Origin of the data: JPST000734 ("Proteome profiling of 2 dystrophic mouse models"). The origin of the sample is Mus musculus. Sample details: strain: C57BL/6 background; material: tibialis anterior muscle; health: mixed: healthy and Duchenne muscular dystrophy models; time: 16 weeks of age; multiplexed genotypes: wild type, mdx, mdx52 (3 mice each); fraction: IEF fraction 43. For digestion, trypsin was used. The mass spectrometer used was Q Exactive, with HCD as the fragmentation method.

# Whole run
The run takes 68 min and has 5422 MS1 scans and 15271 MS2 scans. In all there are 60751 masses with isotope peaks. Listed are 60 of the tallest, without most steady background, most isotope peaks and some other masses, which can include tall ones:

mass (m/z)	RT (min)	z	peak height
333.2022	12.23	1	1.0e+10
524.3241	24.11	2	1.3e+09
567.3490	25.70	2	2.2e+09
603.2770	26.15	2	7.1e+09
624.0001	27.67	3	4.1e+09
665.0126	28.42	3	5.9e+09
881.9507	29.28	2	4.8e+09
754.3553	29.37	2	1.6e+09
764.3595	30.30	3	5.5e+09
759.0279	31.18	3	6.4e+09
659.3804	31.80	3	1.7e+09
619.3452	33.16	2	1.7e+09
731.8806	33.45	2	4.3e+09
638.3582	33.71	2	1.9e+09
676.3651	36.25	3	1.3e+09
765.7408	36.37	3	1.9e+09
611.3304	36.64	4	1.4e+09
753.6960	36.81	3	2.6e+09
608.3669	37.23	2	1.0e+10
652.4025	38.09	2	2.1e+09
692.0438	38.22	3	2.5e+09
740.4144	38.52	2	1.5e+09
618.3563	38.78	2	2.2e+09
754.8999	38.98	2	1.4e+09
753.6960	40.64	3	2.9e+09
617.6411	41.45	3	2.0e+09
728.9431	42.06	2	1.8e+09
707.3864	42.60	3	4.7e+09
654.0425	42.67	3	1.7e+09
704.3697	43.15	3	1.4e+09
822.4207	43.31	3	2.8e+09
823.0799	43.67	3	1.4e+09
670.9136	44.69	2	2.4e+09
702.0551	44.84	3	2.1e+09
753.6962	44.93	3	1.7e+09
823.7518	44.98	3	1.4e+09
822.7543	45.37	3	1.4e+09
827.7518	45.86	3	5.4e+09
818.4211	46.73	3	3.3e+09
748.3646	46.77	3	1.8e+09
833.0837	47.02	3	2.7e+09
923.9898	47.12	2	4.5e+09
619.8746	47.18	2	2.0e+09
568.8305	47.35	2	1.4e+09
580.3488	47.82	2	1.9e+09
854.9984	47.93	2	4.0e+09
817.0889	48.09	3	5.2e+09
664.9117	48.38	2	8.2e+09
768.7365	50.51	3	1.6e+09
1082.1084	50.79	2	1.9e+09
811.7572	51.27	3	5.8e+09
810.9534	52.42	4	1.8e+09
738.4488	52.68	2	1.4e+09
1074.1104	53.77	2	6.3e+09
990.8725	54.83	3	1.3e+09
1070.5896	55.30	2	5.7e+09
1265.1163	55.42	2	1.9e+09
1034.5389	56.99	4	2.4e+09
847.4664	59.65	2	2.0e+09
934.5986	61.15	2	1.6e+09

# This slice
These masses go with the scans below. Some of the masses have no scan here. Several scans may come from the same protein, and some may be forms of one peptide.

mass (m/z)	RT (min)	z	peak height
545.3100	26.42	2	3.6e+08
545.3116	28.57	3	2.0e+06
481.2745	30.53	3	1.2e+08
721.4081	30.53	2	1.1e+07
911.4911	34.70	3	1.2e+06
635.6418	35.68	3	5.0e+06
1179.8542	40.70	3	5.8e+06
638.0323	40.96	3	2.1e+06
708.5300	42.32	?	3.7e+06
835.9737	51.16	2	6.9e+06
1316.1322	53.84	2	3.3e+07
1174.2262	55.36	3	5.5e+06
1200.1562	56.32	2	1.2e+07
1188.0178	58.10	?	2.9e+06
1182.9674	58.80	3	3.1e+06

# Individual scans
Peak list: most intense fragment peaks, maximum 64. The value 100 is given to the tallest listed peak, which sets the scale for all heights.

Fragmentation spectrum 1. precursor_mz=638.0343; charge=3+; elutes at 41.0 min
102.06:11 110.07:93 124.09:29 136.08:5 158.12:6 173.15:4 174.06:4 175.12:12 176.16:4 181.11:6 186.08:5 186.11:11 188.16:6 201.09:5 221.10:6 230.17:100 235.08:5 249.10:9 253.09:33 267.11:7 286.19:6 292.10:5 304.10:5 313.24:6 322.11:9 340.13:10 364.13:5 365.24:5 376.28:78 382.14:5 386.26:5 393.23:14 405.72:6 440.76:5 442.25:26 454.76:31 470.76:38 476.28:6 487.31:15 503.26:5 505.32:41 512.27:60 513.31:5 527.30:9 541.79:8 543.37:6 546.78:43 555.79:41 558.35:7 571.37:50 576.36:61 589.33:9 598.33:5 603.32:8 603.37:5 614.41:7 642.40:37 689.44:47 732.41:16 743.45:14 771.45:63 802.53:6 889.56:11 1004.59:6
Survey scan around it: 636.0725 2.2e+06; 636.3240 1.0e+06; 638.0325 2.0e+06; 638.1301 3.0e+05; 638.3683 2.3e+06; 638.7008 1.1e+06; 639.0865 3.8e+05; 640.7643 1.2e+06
Possible identities:
1) (+229.16)-LK(+100.02)AEHDSILAEK(+229.16) (prob. 90%)
From: Threonine--tRNA ligase 1, cytoplasmic (Tars1, Q9D0R2)
Fragment annotation:
102.06 11 immonium E
110.07 93 immonium H
124.09 29 unknown
136.08 5 unknown
158.12 6 unknown
173.15 4 unknown
174.06 4 unknown
175.12 12 unknown
176.16 4 unknown
181.11 6 unknown
186.08 5 unknown
186.11 11 unknown
188.16 6 unknown
201.09 5 internal AE
221.10 6 unknown
230.17 100 whole tag
235.08 5 unknown
249.10 9 internal EH-H2O
253.09 33 internal HD
267.11 7 internal EH
286.19 6 b2^2+
292.10 5 unknown
304.10 5 unknown
313.24 6 unknown
322.11 9 internal HDS-H2O
340.13 10 internal HDS
364.13 5 internal EHD-H2O
365.24 5 unknown
376.28 78 y1
382.14 5 internal EHD
386.26 5 unknown
393.23 14 unknown
405.72 6 unknown
440.76 5 unknown
442.25 26 unknown
454.76 31 b5^2+
470.76 38 unknown
476.28 6 unknown
487.31 15 y2-H2O
503.26 5 b6-H2O^2+
505.32 41 y2
512.27 60 b6^2+
513.31 5 unknown
527.30 9 unknown
541.79 8 unknown
543.37 6 a2
546.78 43 b7-H2O^2+
555.79 41 b7^2+
558.35 7 y3-H2O
571.37 50 b2
576.36 61 y3
589.33 9 unknown
598.33 5 unknown
603.32 8 b8-H2O^2+
603.37 5 unknown
614.41 7 a3
642.40 37 b3
689.44 47 y4
732.41 16 unknown
743.45 14 a4
771.45 63 b4
802.53 6 y5
889.56 11 y6
1004.59 6 y7

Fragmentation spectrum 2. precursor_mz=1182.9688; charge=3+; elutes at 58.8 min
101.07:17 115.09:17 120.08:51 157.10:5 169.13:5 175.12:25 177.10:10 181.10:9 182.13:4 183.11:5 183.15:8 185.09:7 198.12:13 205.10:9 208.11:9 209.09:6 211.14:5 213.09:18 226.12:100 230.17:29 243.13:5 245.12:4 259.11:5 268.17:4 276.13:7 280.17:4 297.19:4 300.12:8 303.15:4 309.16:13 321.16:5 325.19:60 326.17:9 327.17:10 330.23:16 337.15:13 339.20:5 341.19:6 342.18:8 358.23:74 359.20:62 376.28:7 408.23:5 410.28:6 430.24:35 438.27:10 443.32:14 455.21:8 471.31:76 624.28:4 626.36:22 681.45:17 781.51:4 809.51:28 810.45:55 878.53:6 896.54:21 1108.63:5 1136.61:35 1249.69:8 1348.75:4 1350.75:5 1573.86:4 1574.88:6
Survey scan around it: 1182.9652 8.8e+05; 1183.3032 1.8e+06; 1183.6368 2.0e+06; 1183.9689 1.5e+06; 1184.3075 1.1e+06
Possible identities:
1) (+229.16)-QIPLQSPDLEFGSGFQPQVLPTQPSPVAPSR (prob. 99%)
From: ER membrane protein complex subunit 1 (Emc1, Q8C7X2)
Fragment annotation:
101.07 17 immonium Q
115.09 17 unknown
120.08 51 immonium F
157.10 5 internal SP-CO
169.13 5 unknown
175.12 25 y1
177.10 10 internal FG-CO
181.10 9 unknown
182.13 4 unknown
183.11 5 unknown
183.15 8 internal IP-CO
185.09 7 internal SP
198.12 13 internal QP-CO
205.10 9 internal FG
208.11 9 unknown
209.09 6 unknown
211.14 5 internal IP
213.09 18 internal PD
226.12 100 internal QP
230.17 29 whole tag
243.13 5 internal LE
245.12 4 y2-NH3
259.11 5 unknown
268.17 4 internal PVA
276.13 7 internal FQ
280.17 4 unknown
297.19 4 unknown
300.12 8 internal SPD
303.15 4 unknown
309.16 13 internal PTQ-H2O
321.16 5 unknown
325.19 60 internal PQV
326.17 9 internal PDL
327.17 10 internal PTQ
330.23 16 a1
337.15 13 unknown
339.20 5 internal PLQ
341.19 6 y3-H2O
342.18 8 y3-NH3
358.23 74 b1
359.20 62 y3
376.28 7 unknown
408.23 5 unknown
410.28 6 unknown
430.24 35 y4
438.27 10 internal PQVL
443.32 14 a2
455.21 8 internal PDLE
471.31 76 b2
624.28 4 unknown
626.36 22 y6
681.45 17 b4
781.51 4 a5
809.51 28 b5
810.45 55 y8
878.53 6 b6-H2O
896.54 21 b6
1108.63 5 b8
1136.61 35 y11
1249.69 8 y12
1348.75 4 y13
1350.75 5 b10
1573.86 4 y15
1574.88 6 y15 M+1

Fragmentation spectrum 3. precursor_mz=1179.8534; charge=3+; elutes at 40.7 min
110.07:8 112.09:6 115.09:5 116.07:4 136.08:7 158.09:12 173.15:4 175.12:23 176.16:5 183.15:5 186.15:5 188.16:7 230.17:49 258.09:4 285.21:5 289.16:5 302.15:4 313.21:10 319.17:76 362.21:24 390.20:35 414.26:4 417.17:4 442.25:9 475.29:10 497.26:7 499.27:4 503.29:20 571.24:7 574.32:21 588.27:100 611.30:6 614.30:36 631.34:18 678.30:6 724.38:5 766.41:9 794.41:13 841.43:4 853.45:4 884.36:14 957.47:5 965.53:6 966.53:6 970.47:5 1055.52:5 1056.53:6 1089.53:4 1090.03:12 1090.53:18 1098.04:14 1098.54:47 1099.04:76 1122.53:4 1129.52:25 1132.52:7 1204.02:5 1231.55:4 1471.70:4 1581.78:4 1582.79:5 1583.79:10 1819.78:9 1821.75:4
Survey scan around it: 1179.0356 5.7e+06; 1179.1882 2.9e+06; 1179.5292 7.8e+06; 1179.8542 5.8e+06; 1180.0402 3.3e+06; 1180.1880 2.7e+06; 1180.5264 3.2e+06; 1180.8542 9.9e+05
Possible identities:
1) (+229.16)-C(+57.02)LAGYYGDPIIGSGDHC(+57.02)RPC(+57.02)PC(+57.02)PDGPDSGR with an M+2 precursor (prob. 90%)
From: Laminin subunit beta-1 (Lamb1, P02469)
Fragment annotation:
110.07 8 immonium H
112.09 6 immonium R-NH3
115.09 5 unknown
116.07 4 unknown
136.08 7 immonium Y
158.09 12 y1-NH3
173.15 4 unknown
175.12 23 y1
176.16 5 unknown
183.15 5 unknown
186.15 5 unknown
188.16 7 unknown
230.17 49 whole tag
258.09 4 internal PC(+57.02)
285.21 5 unknown
289.16 5 unknown
302.15 4 y3-NH3
313.21 10 unknown
319.17 76 y3
362.21 24 a1
390.20 35 b1
414.26 4 unknown
417.17 4 y4-NH3
442.25 9 unknown
475.29 10 a2
497.26 7 unknown
499.27 4 unknown
503.29 20 b2
571.24 7 y6-NH3
574.32 21 b3
588.27 100 y6
611.30 6 unknown
614.30 36 unknown
631.34 18 b4
678.30 6 unknown
724.38 5 unknown
766.41 9 a5
794.41 13 b5
841.43 4 unknown
853.45 4 unknown
884.36 14 y15^2+
957.47 5 b6
965.53 6 unknown
966.53 6 unknown
970.47 5 unknown
1055.52 5 unknown
1056.53 6 unknown
1089.53 4 unknown
1090.03 12 unknown
1090.53 18 unknown
1098.04 14 unknown
1098.54 47 unknown
1099.04 76 unknown
1122.53 4 unknown
1129.52 25 b8
1132.52 7 unknown
1204.02 5 y22^2+
1231.55 4 b20-NH3^2+
1471.70 4 unknown
1581.78 4 unknown
1582.79 5 unknown
1583.79 10 unknown
1819.78 9 unknown
1821.75 4 unknown

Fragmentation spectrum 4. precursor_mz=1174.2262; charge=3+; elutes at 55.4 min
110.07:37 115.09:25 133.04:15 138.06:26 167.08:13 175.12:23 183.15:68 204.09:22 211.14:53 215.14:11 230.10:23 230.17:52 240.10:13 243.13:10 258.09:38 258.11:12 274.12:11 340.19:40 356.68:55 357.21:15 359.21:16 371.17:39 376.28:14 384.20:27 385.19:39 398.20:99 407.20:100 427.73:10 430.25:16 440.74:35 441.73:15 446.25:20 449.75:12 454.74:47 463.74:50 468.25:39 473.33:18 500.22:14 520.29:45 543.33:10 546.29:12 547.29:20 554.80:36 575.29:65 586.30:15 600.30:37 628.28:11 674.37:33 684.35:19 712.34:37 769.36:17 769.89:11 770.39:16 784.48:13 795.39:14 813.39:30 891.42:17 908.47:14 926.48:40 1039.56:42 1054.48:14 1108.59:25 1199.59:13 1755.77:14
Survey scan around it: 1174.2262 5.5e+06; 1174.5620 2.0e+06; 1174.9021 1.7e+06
Possible identities:
1) (+229.16)-ESEHTLLC(+57.02)PLEQVPC(+57.02)LNSEYGC(+57.02)PLSMAR with an M+1 precursor (prob. 80%)
2) (+229.16)-ESEHTLLC(+57.02)PLEQVPC(+57.02)LN(+0.98)SEYGC(+57.02)PLSMAR (prob. 5%)
Deamidation and a 13C precursor both add about 1 Da.
From: F-box only protein 40 (Fbxo40, P62932)
Fragment annotation (top candidate):
110.07 37 immonium H
115.09 25 unknown
133.04 15 immonium C(cam)
138.06 26 unknown
167.08 13 unknown
175.12 23 y1
183.15 68 internal PL-CO
204.09 22 unknown
211.14 53 internal PL
215.14 11 internal TL
230.10 23 internal C(+57.02)P-CO
230.17 52 whole tag
240.10 13 internal EQ-H2O
243.13 10 internal LE
258.09 38 internal C(+57.02)P
258.11 12 internal EQ
274.12 11 internal LC(+57.02)
340.19 40 internal PLE
356.68 55 b4^2+
357.21 15 unknown
359.21 16 b1
371.17 39 internal LC(+57.02)P
376.28 14 unknown
384.20 27 unknown
385.19 39 unknown
398.20 99 b5-H2O^2+
407.20 100 b5^2+
427.73 10 unknown
430.25 16 unknown
440.74 35 unknown
441.73 15 unknown
446.25 20 b2
449.75 12 unknown
454.74 47 b6-H2O^2+
463.74 50 b6^2+
468.25 39 internal PLEQ
473.33 18 unknown
500.22 14 internal C(+57.02)PLE
520.29 45 b7^2+
543.33 10 unknown
546.29 12 unknown
547.29 20 a3
554.80 36 unknown
575.29 65 b3
586.30 15 unknown
600.30 37 b8^2+
628.28 11 unknown
674.37 33 y6
684.35 19 a4
712.34 37 b4
769.36 17 unknown
769.89 11 b11^2+
770.39 16 b11^2+ M+1
784.48 13 unknown
795.39 14 b5-H2O
813.39 30 b5
891.42 17 y8
908.47 14 b6-H2O
926.48 40 b6
1039.56 42 b7
1054.48 14 y9
1108.59 25 unknown
1199.59 13 b8
1755.77 14 unknown

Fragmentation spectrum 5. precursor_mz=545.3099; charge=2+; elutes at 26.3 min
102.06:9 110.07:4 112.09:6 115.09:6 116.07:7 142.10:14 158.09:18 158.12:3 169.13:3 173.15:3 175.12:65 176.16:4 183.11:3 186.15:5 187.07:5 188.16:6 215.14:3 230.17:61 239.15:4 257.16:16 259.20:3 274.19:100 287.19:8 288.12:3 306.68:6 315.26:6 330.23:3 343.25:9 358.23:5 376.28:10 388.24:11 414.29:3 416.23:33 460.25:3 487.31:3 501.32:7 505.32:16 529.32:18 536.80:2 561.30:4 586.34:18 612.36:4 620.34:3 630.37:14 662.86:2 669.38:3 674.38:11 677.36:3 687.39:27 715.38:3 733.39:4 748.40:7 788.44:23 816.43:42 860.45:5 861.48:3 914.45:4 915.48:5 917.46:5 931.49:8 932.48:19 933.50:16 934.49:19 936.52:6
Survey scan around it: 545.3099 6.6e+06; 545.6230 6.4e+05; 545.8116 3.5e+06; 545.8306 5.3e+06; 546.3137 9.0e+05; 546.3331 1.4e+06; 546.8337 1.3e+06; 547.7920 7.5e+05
Possible identities:
1) (+229.16)-GELTGEVR (prob. 75%)
2) (+229.16)-GEITGEVR (prob. 25%)
I/L variants: identical fragment masses.
From: Filamin-C (Flnc, Q8VHX6) (or a close relative)
Fragment annotation (top candidate):
102.06 9 immonium E
110.07 4 unknown
112.09 6 immonium R-NH3
115.09 6 unknown
116.07 7 unknown
142.10 14 unknown
158.09 18 y1-NH3
158.12 3 unknown
169.13 3 unknown
173.15 3 unknown
175.12 65 y1
176.16 4 unknown
183.11 3 unknown
186.15 5 unknown
187.07 5 internal GE
188.16 6 unknown
215.14 3 internal LT
230.17 61 whole tag
239.15 4 unknown
257.16 16 y2-NH3
259.20 3 a1
274.19 100 y2
287.19 8 b1
288.12 3 internal TGE
306.68 6 unknown
315.26 6 unknown
330.23 3 unknown
343.25 9 unknown
358.23 5 unknown
376.28 10 unknown
388.24 11 a2
414.29 3 unknown
416.23 33 b2
460.25 3 y4
487.31 3 unknown
501.32 7 a3
505.32 16 unknown
529.32 18 b3
536.80 2 unknown
561.30 4 y5
586.34 18 unknown
612.36 4 b4-H2O
620.34 3 unknown
630.37 14 b4
662.86 2 unknown
669.38 3 b5-H2O
674.38 11 y6
677.36 3 unknown
687.39 27 b5
715.38 3 unknown
733.39 4 unknown
748.40 7 unknown
788.44 23 a6
816.43 42 b6
860.45 5 unknown
861.48 3 unknown
914.45 4 unknown
915.48 5 unknown
917.46 5 unknown
931.49 8 unknown
932.48 19 unknown
933.50 16 unknown
934.49 19 unknown
936.52 6 unknown

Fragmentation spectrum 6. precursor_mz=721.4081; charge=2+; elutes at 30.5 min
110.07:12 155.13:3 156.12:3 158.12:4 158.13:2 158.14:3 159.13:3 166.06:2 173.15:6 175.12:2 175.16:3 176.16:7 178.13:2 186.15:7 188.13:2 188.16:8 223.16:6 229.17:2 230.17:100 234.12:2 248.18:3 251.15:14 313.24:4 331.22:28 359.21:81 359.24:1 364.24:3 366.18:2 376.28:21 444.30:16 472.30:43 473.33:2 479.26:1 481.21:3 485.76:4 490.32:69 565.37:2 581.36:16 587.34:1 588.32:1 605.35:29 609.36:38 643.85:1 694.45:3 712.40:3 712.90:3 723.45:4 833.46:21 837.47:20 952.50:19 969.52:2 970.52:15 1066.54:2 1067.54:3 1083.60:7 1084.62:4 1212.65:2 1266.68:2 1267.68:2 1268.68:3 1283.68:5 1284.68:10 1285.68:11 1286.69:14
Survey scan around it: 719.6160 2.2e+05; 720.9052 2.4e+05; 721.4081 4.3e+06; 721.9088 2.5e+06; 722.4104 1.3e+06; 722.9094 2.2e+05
Possible identities:
1) (+229.16)-ELHLDN(+0.98)NK(+229.16) (prob. 99%)
From: Decorin (Dcn, P28654) (or a close relative)
Fragment annotation:
110.07 12 immonium H
155.13 3 unknown
156.12 3 unknown
158.12 4 unknown
158.13 2 unknown
158.14 3 unknown
159.13 3 unknown
166.06 2 unknown
173.15 6 unknown
175.12 2 unknown
175.16 3 unknown
176.16 7 unknown
178.13 2 unknown
186.15 7 unknown
188.13 2 unknown
188.16 8 unknown
223.16 6 internal LH-CO
229.17 2 unknown
230.17 100 whole tag
234.12 2 unknown
248.18 3 unknown
251.15 14 internal LH
313.24 4 unknown
331.22 28 a1
359.21 81 b1
359.24 1 unknown
364.24 3 internal LHL
366.18 2 internal HLD
376.28 21 y1
444.30 16 a2
472.30 43 b2
473.33 2 unknown
479.26 1 internal LHLD
481.21 3 internal HLDN(+0.98)
485.76 4 y6^2+
490.32 69 y2
565.37 2 unknown
581.36 16 a3
587.34 1 y3-H2O
588.32 1 y3-NH3
605.35 29 y3
609.36 38 b3
643.85 1 unknown
694.45 3 unknown
712.40 3 p-H2O^2+
712.90 3 p-H2O^2+ M+1
723.45 4 unknown
833.46 21 y5
837.47 20 b5
952.50 19 b6
969.52 2 unknown
970.52 15 y6
1066.54 2 b7
1067.54 3 unknown
1083.60 7 y7
1084.62 4 unknown
1212.65 2 unknown
1266.68 2 unknown
1267.68 2 unknown
1268.68 3 unknown
1283.68 5 unknown
1284.68 10 unknown
1285.68 11 unknown
1286.69 14 unknown

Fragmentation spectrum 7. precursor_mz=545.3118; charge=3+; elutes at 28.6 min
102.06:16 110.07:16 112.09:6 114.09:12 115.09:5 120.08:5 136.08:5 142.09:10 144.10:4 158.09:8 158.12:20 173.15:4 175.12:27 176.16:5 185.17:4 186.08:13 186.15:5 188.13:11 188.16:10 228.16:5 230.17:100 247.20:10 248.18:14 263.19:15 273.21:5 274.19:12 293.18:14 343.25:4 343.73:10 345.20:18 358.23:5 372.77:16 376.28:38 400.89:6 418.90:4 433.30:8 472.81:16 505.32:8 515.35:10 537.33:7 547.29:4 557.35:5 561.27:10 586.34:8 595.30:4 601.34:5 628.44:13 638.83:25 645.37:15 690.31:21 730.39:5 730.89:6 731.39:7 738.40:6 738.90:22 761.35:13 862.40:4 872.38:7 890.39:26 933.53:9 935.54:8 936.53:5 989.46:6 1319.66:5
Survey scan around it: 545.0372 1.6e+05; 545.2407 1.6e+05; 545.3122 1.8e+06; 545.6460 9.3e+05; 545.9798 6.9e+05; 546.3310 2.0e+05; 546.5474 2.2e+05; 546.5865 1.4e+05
Possible identities:
1) (+229.16)-DSEEAEVIRK(+229.16) (prob. 99%)
From: Poly [ADP-ribose] polymerase 1 (Parp1, P11103)
Fragment annotation:
102.06 16 immonium E
110.07 16 unknown
112.09 6 immonium R-NH3
114.09 12 unknown
115.09 5 unknown
120.08 5 unknown
136.08 5 unknown
142.09 10 unknown
144.10 4 unknown
158.09 8 unknown
158.12 20 unknown
173.15 4 unknown
175.12 27 unknown
176.16 5 unknown
185.17 4 unknown
186.08 13 unknown
186.15 5 unknown
188.13 11 unknown
188.16 10 unknown
228.16 5 unknown
230.17 100 whole tag
247.20 10 unknown
248.18 14 unknown
263.19 15 unknown
273.21 5 unknown
274.19 12 unknown
293.18 14 unknown
343.25 4 unknown
343.73 10 unknown
345.20 18 b1
358.23 5 unknown
372.77 16 y4^2+
376.28 38 y1
400.89 6 unknown
418.90 4 unknown
433.30 8 unknown
472.81 16 y6^2+
505.32 8 unknown
515.35 10 y2-NH3
537.33 7 y7^2+
547.29 4 unknown
557.35 5 unknown
561.27 10 b3
586.34 8 unknown
595.30 4 unknown
601.34 5 unknown
628.44 13 y3-NH3
638.83 25 unknown
645.37 15 y9^2+
690.31 21 b4
730.39 5 unknown
730.89 6 unknown
731.39 7 unknown
738.40 6 unknown
738.90 22 unknown
761.35 13 b5
862.40 4 a6
872.38 7 b6-H2O
890.39 26 b6
933.53 9 unknown
935.54 8 unknown
936.53 5 unknown
989.46 6 b7
1319.66 5 unknown

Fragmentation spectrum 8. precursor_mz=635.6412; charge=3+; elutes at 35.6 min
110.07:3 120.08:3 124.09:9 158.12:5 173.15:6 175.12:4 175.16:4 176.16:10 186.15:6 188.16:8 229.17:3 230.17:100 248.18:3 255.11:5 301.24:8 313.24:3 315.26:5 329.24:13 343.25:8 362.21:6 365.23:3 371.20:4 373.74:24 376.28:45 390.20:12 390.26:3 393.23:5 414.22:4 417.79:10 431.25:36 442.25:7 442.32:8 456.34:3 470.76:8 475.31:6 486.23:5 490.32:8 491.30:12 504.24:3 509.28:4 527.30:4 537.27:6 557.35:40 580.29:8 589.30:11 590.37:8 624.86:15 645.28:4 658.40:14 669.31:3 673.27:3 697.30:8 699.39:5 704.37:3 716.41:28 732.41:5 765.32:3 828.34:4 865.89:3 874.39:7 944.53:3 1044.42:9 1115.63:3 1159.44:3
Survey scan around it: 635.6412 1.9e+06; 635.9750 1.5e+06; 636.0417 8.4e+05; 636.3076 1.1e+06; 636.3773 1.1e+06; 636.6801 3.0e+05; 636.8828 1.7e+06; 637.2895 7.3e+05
Possible identities:
1) (+229.16)-C(+57.02)FC(+57.02)MTDDRVDK(+229.16) (prob. 99%)
From: Ankyrin-3 (Ank3, G5E8K5)
Fragment annotation:
110.07 3 unknown
120.08 3 immonium F
124.09 9 unknown
158.12 5 unknown
173.15 6 unknown
175.12 4 unknown
175.16 4 unknown
176.16 10 unknown
186.15 6 unknown
188.16 8 unknown
229.17 3 unknown
230.17 100 whole tag
248.18 3 unknown
255.11 5 unknown
301.24 8 unknown
313.24 3 unknown
315.26 5 unknown
329.24 13 unknown
343.25 8 unknown
362.21 6 a1
365.23 3 y4-NH3^2+
371.20 4 internal DRV
373.74 24 y4^2+
376.28 45 y1
390.20 12 b1
390.26 3 unknown
393.23 5 unknown
414.22 4 unknown
417.79 10 unknown
431.25 36 y5^2+
442.25 7 unknown
442.32 8 unknown
456.34 3 unknown
470.76 8 unknown
475.31 6 unknown
486.23 5 internal DDRV
490.32 8 unknown
491.30 12 y2
504.24 3 unknown
509.28 4 a2
527.30 4 unknown
537.27 6 b2
557.35 40 unknown
580.29 8 unknown
589.30 11 unknown
590.37 8 y3
624.86 15 unknown
645.28 4 unknown
658.40 14 unknown
669.31 3 a3
673.27 3 unknown
697.30 8 b3
699.39 5 unknown
704.37 3 unknown
716.41 28 unknown
732.41 5 unknown
765.32 3 b10^2+
828.34 4 b4
865.89 3 unknown
874.39 7 unknown
944.53 3 unknown
1044.42 9 b6
1115.63 3 unknown
1159.44 3 b7

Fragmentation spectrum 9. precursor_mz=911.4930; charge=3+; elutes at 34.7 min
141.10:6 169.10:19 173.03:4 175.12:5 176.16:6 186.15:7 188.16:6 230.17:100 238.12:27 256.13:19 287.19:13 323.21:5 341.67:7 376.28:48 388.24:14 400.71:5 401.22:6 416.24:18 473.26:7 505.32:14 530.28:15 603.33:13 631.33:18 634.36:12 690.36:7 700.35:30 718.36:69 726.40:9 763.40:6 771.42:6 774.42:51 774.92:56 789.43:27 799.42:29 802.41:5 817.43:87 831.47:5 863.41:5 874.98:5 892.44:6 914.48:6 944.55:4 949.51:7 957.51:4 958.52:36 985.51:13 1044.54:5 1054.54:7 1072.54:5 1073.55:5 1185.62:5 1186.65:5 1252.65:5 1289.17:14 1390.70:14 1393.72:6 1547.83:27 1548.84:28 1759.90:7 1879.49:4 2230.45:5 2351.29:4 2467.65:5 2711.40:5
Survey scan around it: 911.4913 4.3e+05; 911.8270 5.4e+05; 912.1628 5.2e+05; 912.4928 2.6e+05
Possible identities:
1) (+229.16)-GEGGTSVPASLPGGSK(+229.16)EEEEK(+229.16) (prob. 99%)
From: Zinc finger protein 385A (Znf385a, Q8VD12)
Fragment annotation:
141.10 6 internal PA-CO
169.10 19 internal PA
173.03 4 unknown
175.12 5 unknown
176.16 6 unknown
186.15 7 unknown
188.16 6 unknown
230.17 100 whole tag
238.12 27 internal PAS-H2O
256.13 19 internal PAS
287.19 13 b1
323.21 5 unknown
341.67 7 unknown
376.28 48 y1
388.24 14 a2
400.71 5 unknown
401.22 6 unknown
416.24 18 b2
473.26 7 b3
505.32 14 y2
530.28 15 b4
603.33 13 a5
631.33 18 b5
634.36 12 y3
690.36 7 a6
700.35 30 b6-H2O
718.36 69 b6
726.40 9 unknown
763.40 6 y4
771.42 6 unknown
774.42 51 y10^2+
774.92 56 y10^2+ M+1
789.43 27 a7
799.42 29 b7-H2O
802.41 5 unknown
817.43 87 b7
831.47 5 unknown
863.41 5 unknown
874.98 5 unknown
892.44 6 y5
914.48 6 b8
944.55 4 unknown
949.51 7 y14-H2O^2+
957.51 4 unknown
958.52 36 y14^2+
985.51 13 b9
1044.54 5 unknown
1054.54 7 b10-H2O
1072.54 5 b10
1073.55 5 b10 M+1
1185.62 5 b11
1186.65 5 unknown
1252.65 5 unknown
1289.17 14 unknown
1390.70 14 unknown
1393.72 6 unknown
1547.83 27 y10
1548.84 28 y10 M+1
1759.90 7 unknown
1879.49 4 unknown
2230.45 5 unknown
2351.29 4 unknown
2467.65 5 unknown
2711.40 5 unknown

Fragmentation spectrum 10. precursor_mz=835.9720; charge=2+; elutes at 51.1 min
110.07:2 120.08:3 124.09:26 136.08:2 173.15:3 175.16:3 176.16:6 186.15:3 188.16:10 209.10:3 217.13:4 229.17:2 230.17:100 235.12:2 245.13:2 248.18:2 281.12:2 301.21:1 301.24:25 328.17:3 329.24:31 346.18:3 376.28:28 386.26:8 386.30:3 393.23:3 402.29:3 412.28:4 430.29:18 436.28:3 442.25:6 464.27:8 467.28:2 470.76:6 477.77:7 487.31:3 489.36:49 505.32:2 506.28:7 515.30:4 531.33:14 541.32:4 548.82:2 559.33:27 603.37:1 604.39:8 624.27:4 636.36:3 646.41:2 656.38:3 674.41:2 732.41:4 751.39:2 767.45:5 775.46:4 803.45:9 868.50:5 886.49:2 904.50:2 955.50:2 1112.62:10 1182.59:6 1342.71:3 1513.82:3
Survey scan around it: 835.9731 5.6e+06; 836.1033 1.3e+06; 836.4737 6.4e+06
Possible identities:
1) (+229.16)-VTEPFTYDLK(+229.16) (prob. 99%)
From: Interferon-activable protein 204 (Ifi204, P0DOV2)
Fragment annotation:
110.07 2 unknown
120.08 3 immonium F
124.09 26 unknown
136.08 2 immonium Y
173.15 3 unknown
175.16 3 unknown
176.16 6 unknown
186.15 3 unknown
188.16 10 unknown
209.10 3 unknown
217.13 4 internal PF-CO
229.17 2 unknown
230.17 100 whole tag
235.12 2 unknown
245.13 2 internal PF
248.18 2 unknown
281.12 2 unknown
301.21 1 unknown
301.24 25 a1
328.17 3 internal PFT-H2O
329.24 31 b1
346.18 3 internal PFT
376.28 28 y1
386.26 8 unknown
386.30 3 unknown
393.23 3 unknown
402.29 3 a2
412.28 4 b2-H2O
430.29 18 b2
436.28 3 unknown
442.25 6 unknown
464.27 8 unknown
467.28 2 unknown
470.76 6 unknown
477.77 7 unknown
487.31 3 unknown
489.36 49 y2
505.32 2 unknown
506.28 7 unknown
515.30 4 unknown
531.33 14 a3
541.32 4 b3-H2O
548.82 2 unknown
559.33 27 b3
603.37 1 unknown
604.39 8 y3
624.27 4 internal PFTYD
636.36 3 unknown
646.41 2 unknown
656.38 3 b4
674.41 2 unknown
732.41 4 unknown
751.39 2 unknown
767.45 5 y4
775.46 4 a5
803.45 9 b5
868.50 5 y5
886.49 2 b6-H2O
904.50 2 b6
955.50 2 unknown
1112.62 10 y7
1182.59 6 b8
1342.71 3 y9
1513.82 3 unknown

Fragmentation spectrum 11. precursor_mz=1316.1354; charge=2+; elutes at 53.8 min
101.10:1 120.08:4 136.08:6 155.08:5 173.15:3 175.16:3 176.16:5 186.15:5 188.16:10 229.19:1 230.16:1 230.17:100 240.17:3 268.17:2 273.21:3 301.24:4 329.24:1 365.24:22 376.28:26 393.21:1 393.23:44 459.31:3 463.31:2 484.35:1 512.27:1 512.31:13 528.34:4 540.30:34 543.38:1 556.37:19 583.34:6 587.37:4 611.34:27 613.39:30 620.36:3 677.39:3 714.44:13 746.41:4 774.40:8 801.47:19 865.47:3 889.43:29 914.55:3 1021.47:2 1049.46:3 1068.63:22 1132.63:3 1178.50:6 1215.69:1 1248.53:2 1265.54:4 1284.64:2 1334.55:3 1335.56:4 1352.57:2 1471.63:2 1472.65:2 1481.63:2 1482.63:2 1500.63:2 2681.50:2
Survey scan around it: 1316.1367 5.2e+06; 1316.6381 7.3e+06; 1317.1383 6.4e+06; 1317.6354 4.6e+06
Possible identities:
1) (+229.16)-YFAYDC(+57.02)ESSFPGISTGPM(+15.99)K(+229.16) (prob. 99%)
From: Laminin subunit beta-1 (Lamb1, P02469)
Fragment annotation:
101.10 1 unknown
120.08 4 immonium F
136.08 6 immonium Y
155.08 5 internal PG
173.15 3 unknown
175.16 3 unknown
176.16 5 unknown
186.15 5 unknown
188.16 10 unknown
229.19 1 unknown
230.16 1 unknown
230.17 100 whole tag
240.17 3 unknown
268.17 2 internal PGI
273.21 3 unknown
301.24 4 unknown
329.24 1 unknown
365.24 22 a1
376.28 26 y1
393.21 1 unknown
393.23 44 b1
459.31 3 y2-CH4SO
463.31 2 unknown
484.35 1 unknown
512.27 1 unknown
512.31 13 a2
528.34 4 unknown
540.30 34 b2
543.38 1 unknown
556.37 19 y3-CH4SO
583.34 6 a3
587.37 4 unknown
611.34 27 b3
613.39 30 y4-CH4SO
620.36 3 y3
677.39 3 y4
714.44 13 y5-CH4SO
746.41 4 a4
774.40 8 b4
801.47 19 y6-CH4SO
865.47 3 y6
889.43 29 b5
914.55 3 y7-CH4SO
1021.47 2 a6
1049.46 3 b6
1068.63 22 y9-CH4SO
1132.63 3 y9
1178.50 6 b7
1215.69 1 y10-CH4SO
1248.53 2 unknown
1265.54 4 b8
1284.64 2 unknown
1334.55 3 b9-H2O
1335.56 4 b9-H2O M+1
1352.57 2 b9
1471.63 2 unknown
1472.65 2 unknown
1481.63 2 b10-H2O
1482.63 2 b10-H2O M+1
1500.63 2 unknown
2681.50 2 unknown

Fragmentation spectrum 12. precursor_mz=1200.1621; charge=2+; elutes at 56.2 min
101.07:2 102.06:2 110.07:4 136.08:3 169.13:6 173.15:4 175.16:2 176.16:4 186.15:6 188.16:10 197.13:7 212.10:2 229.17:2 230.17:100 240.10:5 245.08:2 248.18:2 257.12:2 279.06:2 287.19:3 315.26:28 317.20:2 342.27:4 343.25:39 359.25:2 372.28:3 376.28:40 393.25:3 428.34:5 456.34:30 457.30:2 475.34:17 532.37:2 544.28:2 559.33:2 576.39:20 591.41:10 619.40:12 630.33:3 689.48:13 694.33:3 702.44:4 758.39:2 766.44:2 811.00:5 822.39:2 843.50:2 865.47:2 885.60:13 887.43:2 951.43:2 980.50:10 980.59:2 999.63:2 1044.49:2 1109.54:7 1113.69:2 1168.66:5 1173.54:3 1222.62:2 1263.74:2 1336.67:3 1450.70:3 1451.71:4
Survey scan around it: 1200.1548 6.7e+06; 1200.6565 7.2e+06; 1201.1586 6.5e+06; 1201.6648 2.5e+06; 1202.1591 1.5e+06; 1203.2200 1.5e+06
Possible identities:
1) (+229.16)-ILYM(+15.99)M(+31.99)DEINNPVLTVK(+229.16) (prob. 90%)
From: Cytochrome c oxidase subunit 2 (Mtco2, P00405)
Fragment annotation:
101.07 2 unknown
102.06 2 immonium E
110.07 4 unknown
136.08 3 immonium Y
169.13 6 internal PV-CO
173.15 4 unknown
175.16 2 unknown
176.16 4 unknown
186.15 6 unknown
188.16 10 unknown
197.13 7 internal PV
212.10 2 internal NP
229.17 2 unknown
230.17 100 whole tag
240.10 5 unknown
245.08 2 internal DE
248.18 2 unknown
257.12 2 unknown
279.06 2 internal M(+31.99)D
287.19 3 unknown
315.26 28 a1
317.20 2 unknown
342.27 4 unknown
343.25 39 b1
359.25 2 y1-NH3
372.28 3 unknown
376.28 40 y1
393.25 3 unknown
428.34 5 a2
456.34 30 b2
457.30 2 unknown
475.34 17 y2
532.37 2 unknown
544.28 2 unknown
559.33 2 unknown
576.39 20 y3
591.41 10 a3
619.40 12 b3
630.33 3 unknown
689.48 13 y4
694.33 3 unknown
702.44 4 b4-CH4SO
758.39 2 unknown
766.44 2 b4
811.00 5 unknown
822.39 2 unknown
843.50 2 unknown
865.47 2 b5-CH4SO
885.60 13 y6
887.43 2 unknown
951.43 2 unknown
980.50 10 b6-CH4SO
980.59 2 unknown
999.63 2 unknown
1044.49 2 b6
1109.54 7 b7-CH4SO
1113.69 2 y8
1168.66 5 unknown
1173.54 3 b7
1222.62 2 b8-CH4SO
1263.74 2 unknown
1336.67 3 b9-CH4SO
1450.70 3 b10-CH4SO
1451.71 4 b10-CH4SO M+1

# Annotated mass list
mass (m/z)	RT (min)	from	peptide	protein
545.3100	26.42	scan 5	(+229.16)-GELTGEVR (I or L uncertain)	Flnc (or a close relative)
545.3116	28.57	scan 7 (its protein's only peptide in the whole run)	(+229.16)-DSEEAEVIRK(+229.16)	Parp1 (rests on one peptide)
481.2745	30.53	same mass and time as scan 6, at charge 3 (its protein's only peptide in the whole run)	(+229.16)-ELHLDN(+0.98)NK(+229.16)	Dcn (or a close relative) (rests on one peptide)
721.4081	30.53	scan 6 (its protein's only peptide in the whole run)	(+229.16)-ELHLDN(+0.98)NK(+229.16)	Dcn (or a close relative) (rests on one peptide)
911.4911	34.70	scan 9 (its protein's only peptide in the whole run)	(+229.16)-GEGGTSVPASLPGGSK(+229.16)EEEEK(+229.16)	Znf385a (rests on one peptide)
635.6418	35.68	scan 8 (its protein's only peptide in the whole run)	(+229.16)-C(+57.02)FC(+57.02)MTDDRVDK(+229.16)	Ank3 (rests on one peptide)
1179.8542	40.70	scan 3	(+229.16)-C(+57.02)LAGYYGDPIIGSGDHC(+57.02)RPC(+57.02)PC(+57.02)PDGPDSGR with an M+2 precursor	Lamb1
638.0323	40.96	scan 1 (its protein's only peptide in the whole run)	(+229.16)-LK(+100.02)AEHDSILAEK(+229.16)	Tars1 (rests on one peptide)
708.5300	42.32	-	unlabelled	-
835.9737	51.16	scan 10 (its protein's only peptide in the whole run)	(+229.16)-VTEPFTYDLK(+229.16)	Ifi204 (rests on one peptide)
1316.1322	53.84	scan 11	(+229.16)-YFAYDC(+57.02)ESSFPGISTGPM(+15.99)K(+229.16)	Lamb1
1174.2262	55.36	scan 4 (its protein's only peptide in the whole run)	(+229.16)-ESEHTLLC(+57.02)PLEQVPC(+57.02)LNSEYGC(+57.02)PLSMAR with an M+1 precursor (uncertain)	Fbxo40 (rests on one peptide)
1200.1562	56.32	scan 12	(+229.16)-ILYM(+15.99)M(+31.99)DEINNPVLTVK(+229.16)	Mtco2
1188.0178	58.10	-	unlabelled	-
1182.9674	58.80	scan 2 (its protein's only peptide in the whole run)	(+229.16)-QIPLQSPDLEFGSGFQPQVLPTQPSPVAPSR	Emc1 (rests on one peptide)

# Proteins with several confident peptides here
- Scans 3 and 11: 2 peptides of Laminin subunit beta-1 (Lamb1, P02469). These scans cover residues 165-183 and 898-927 of its 1786 residues.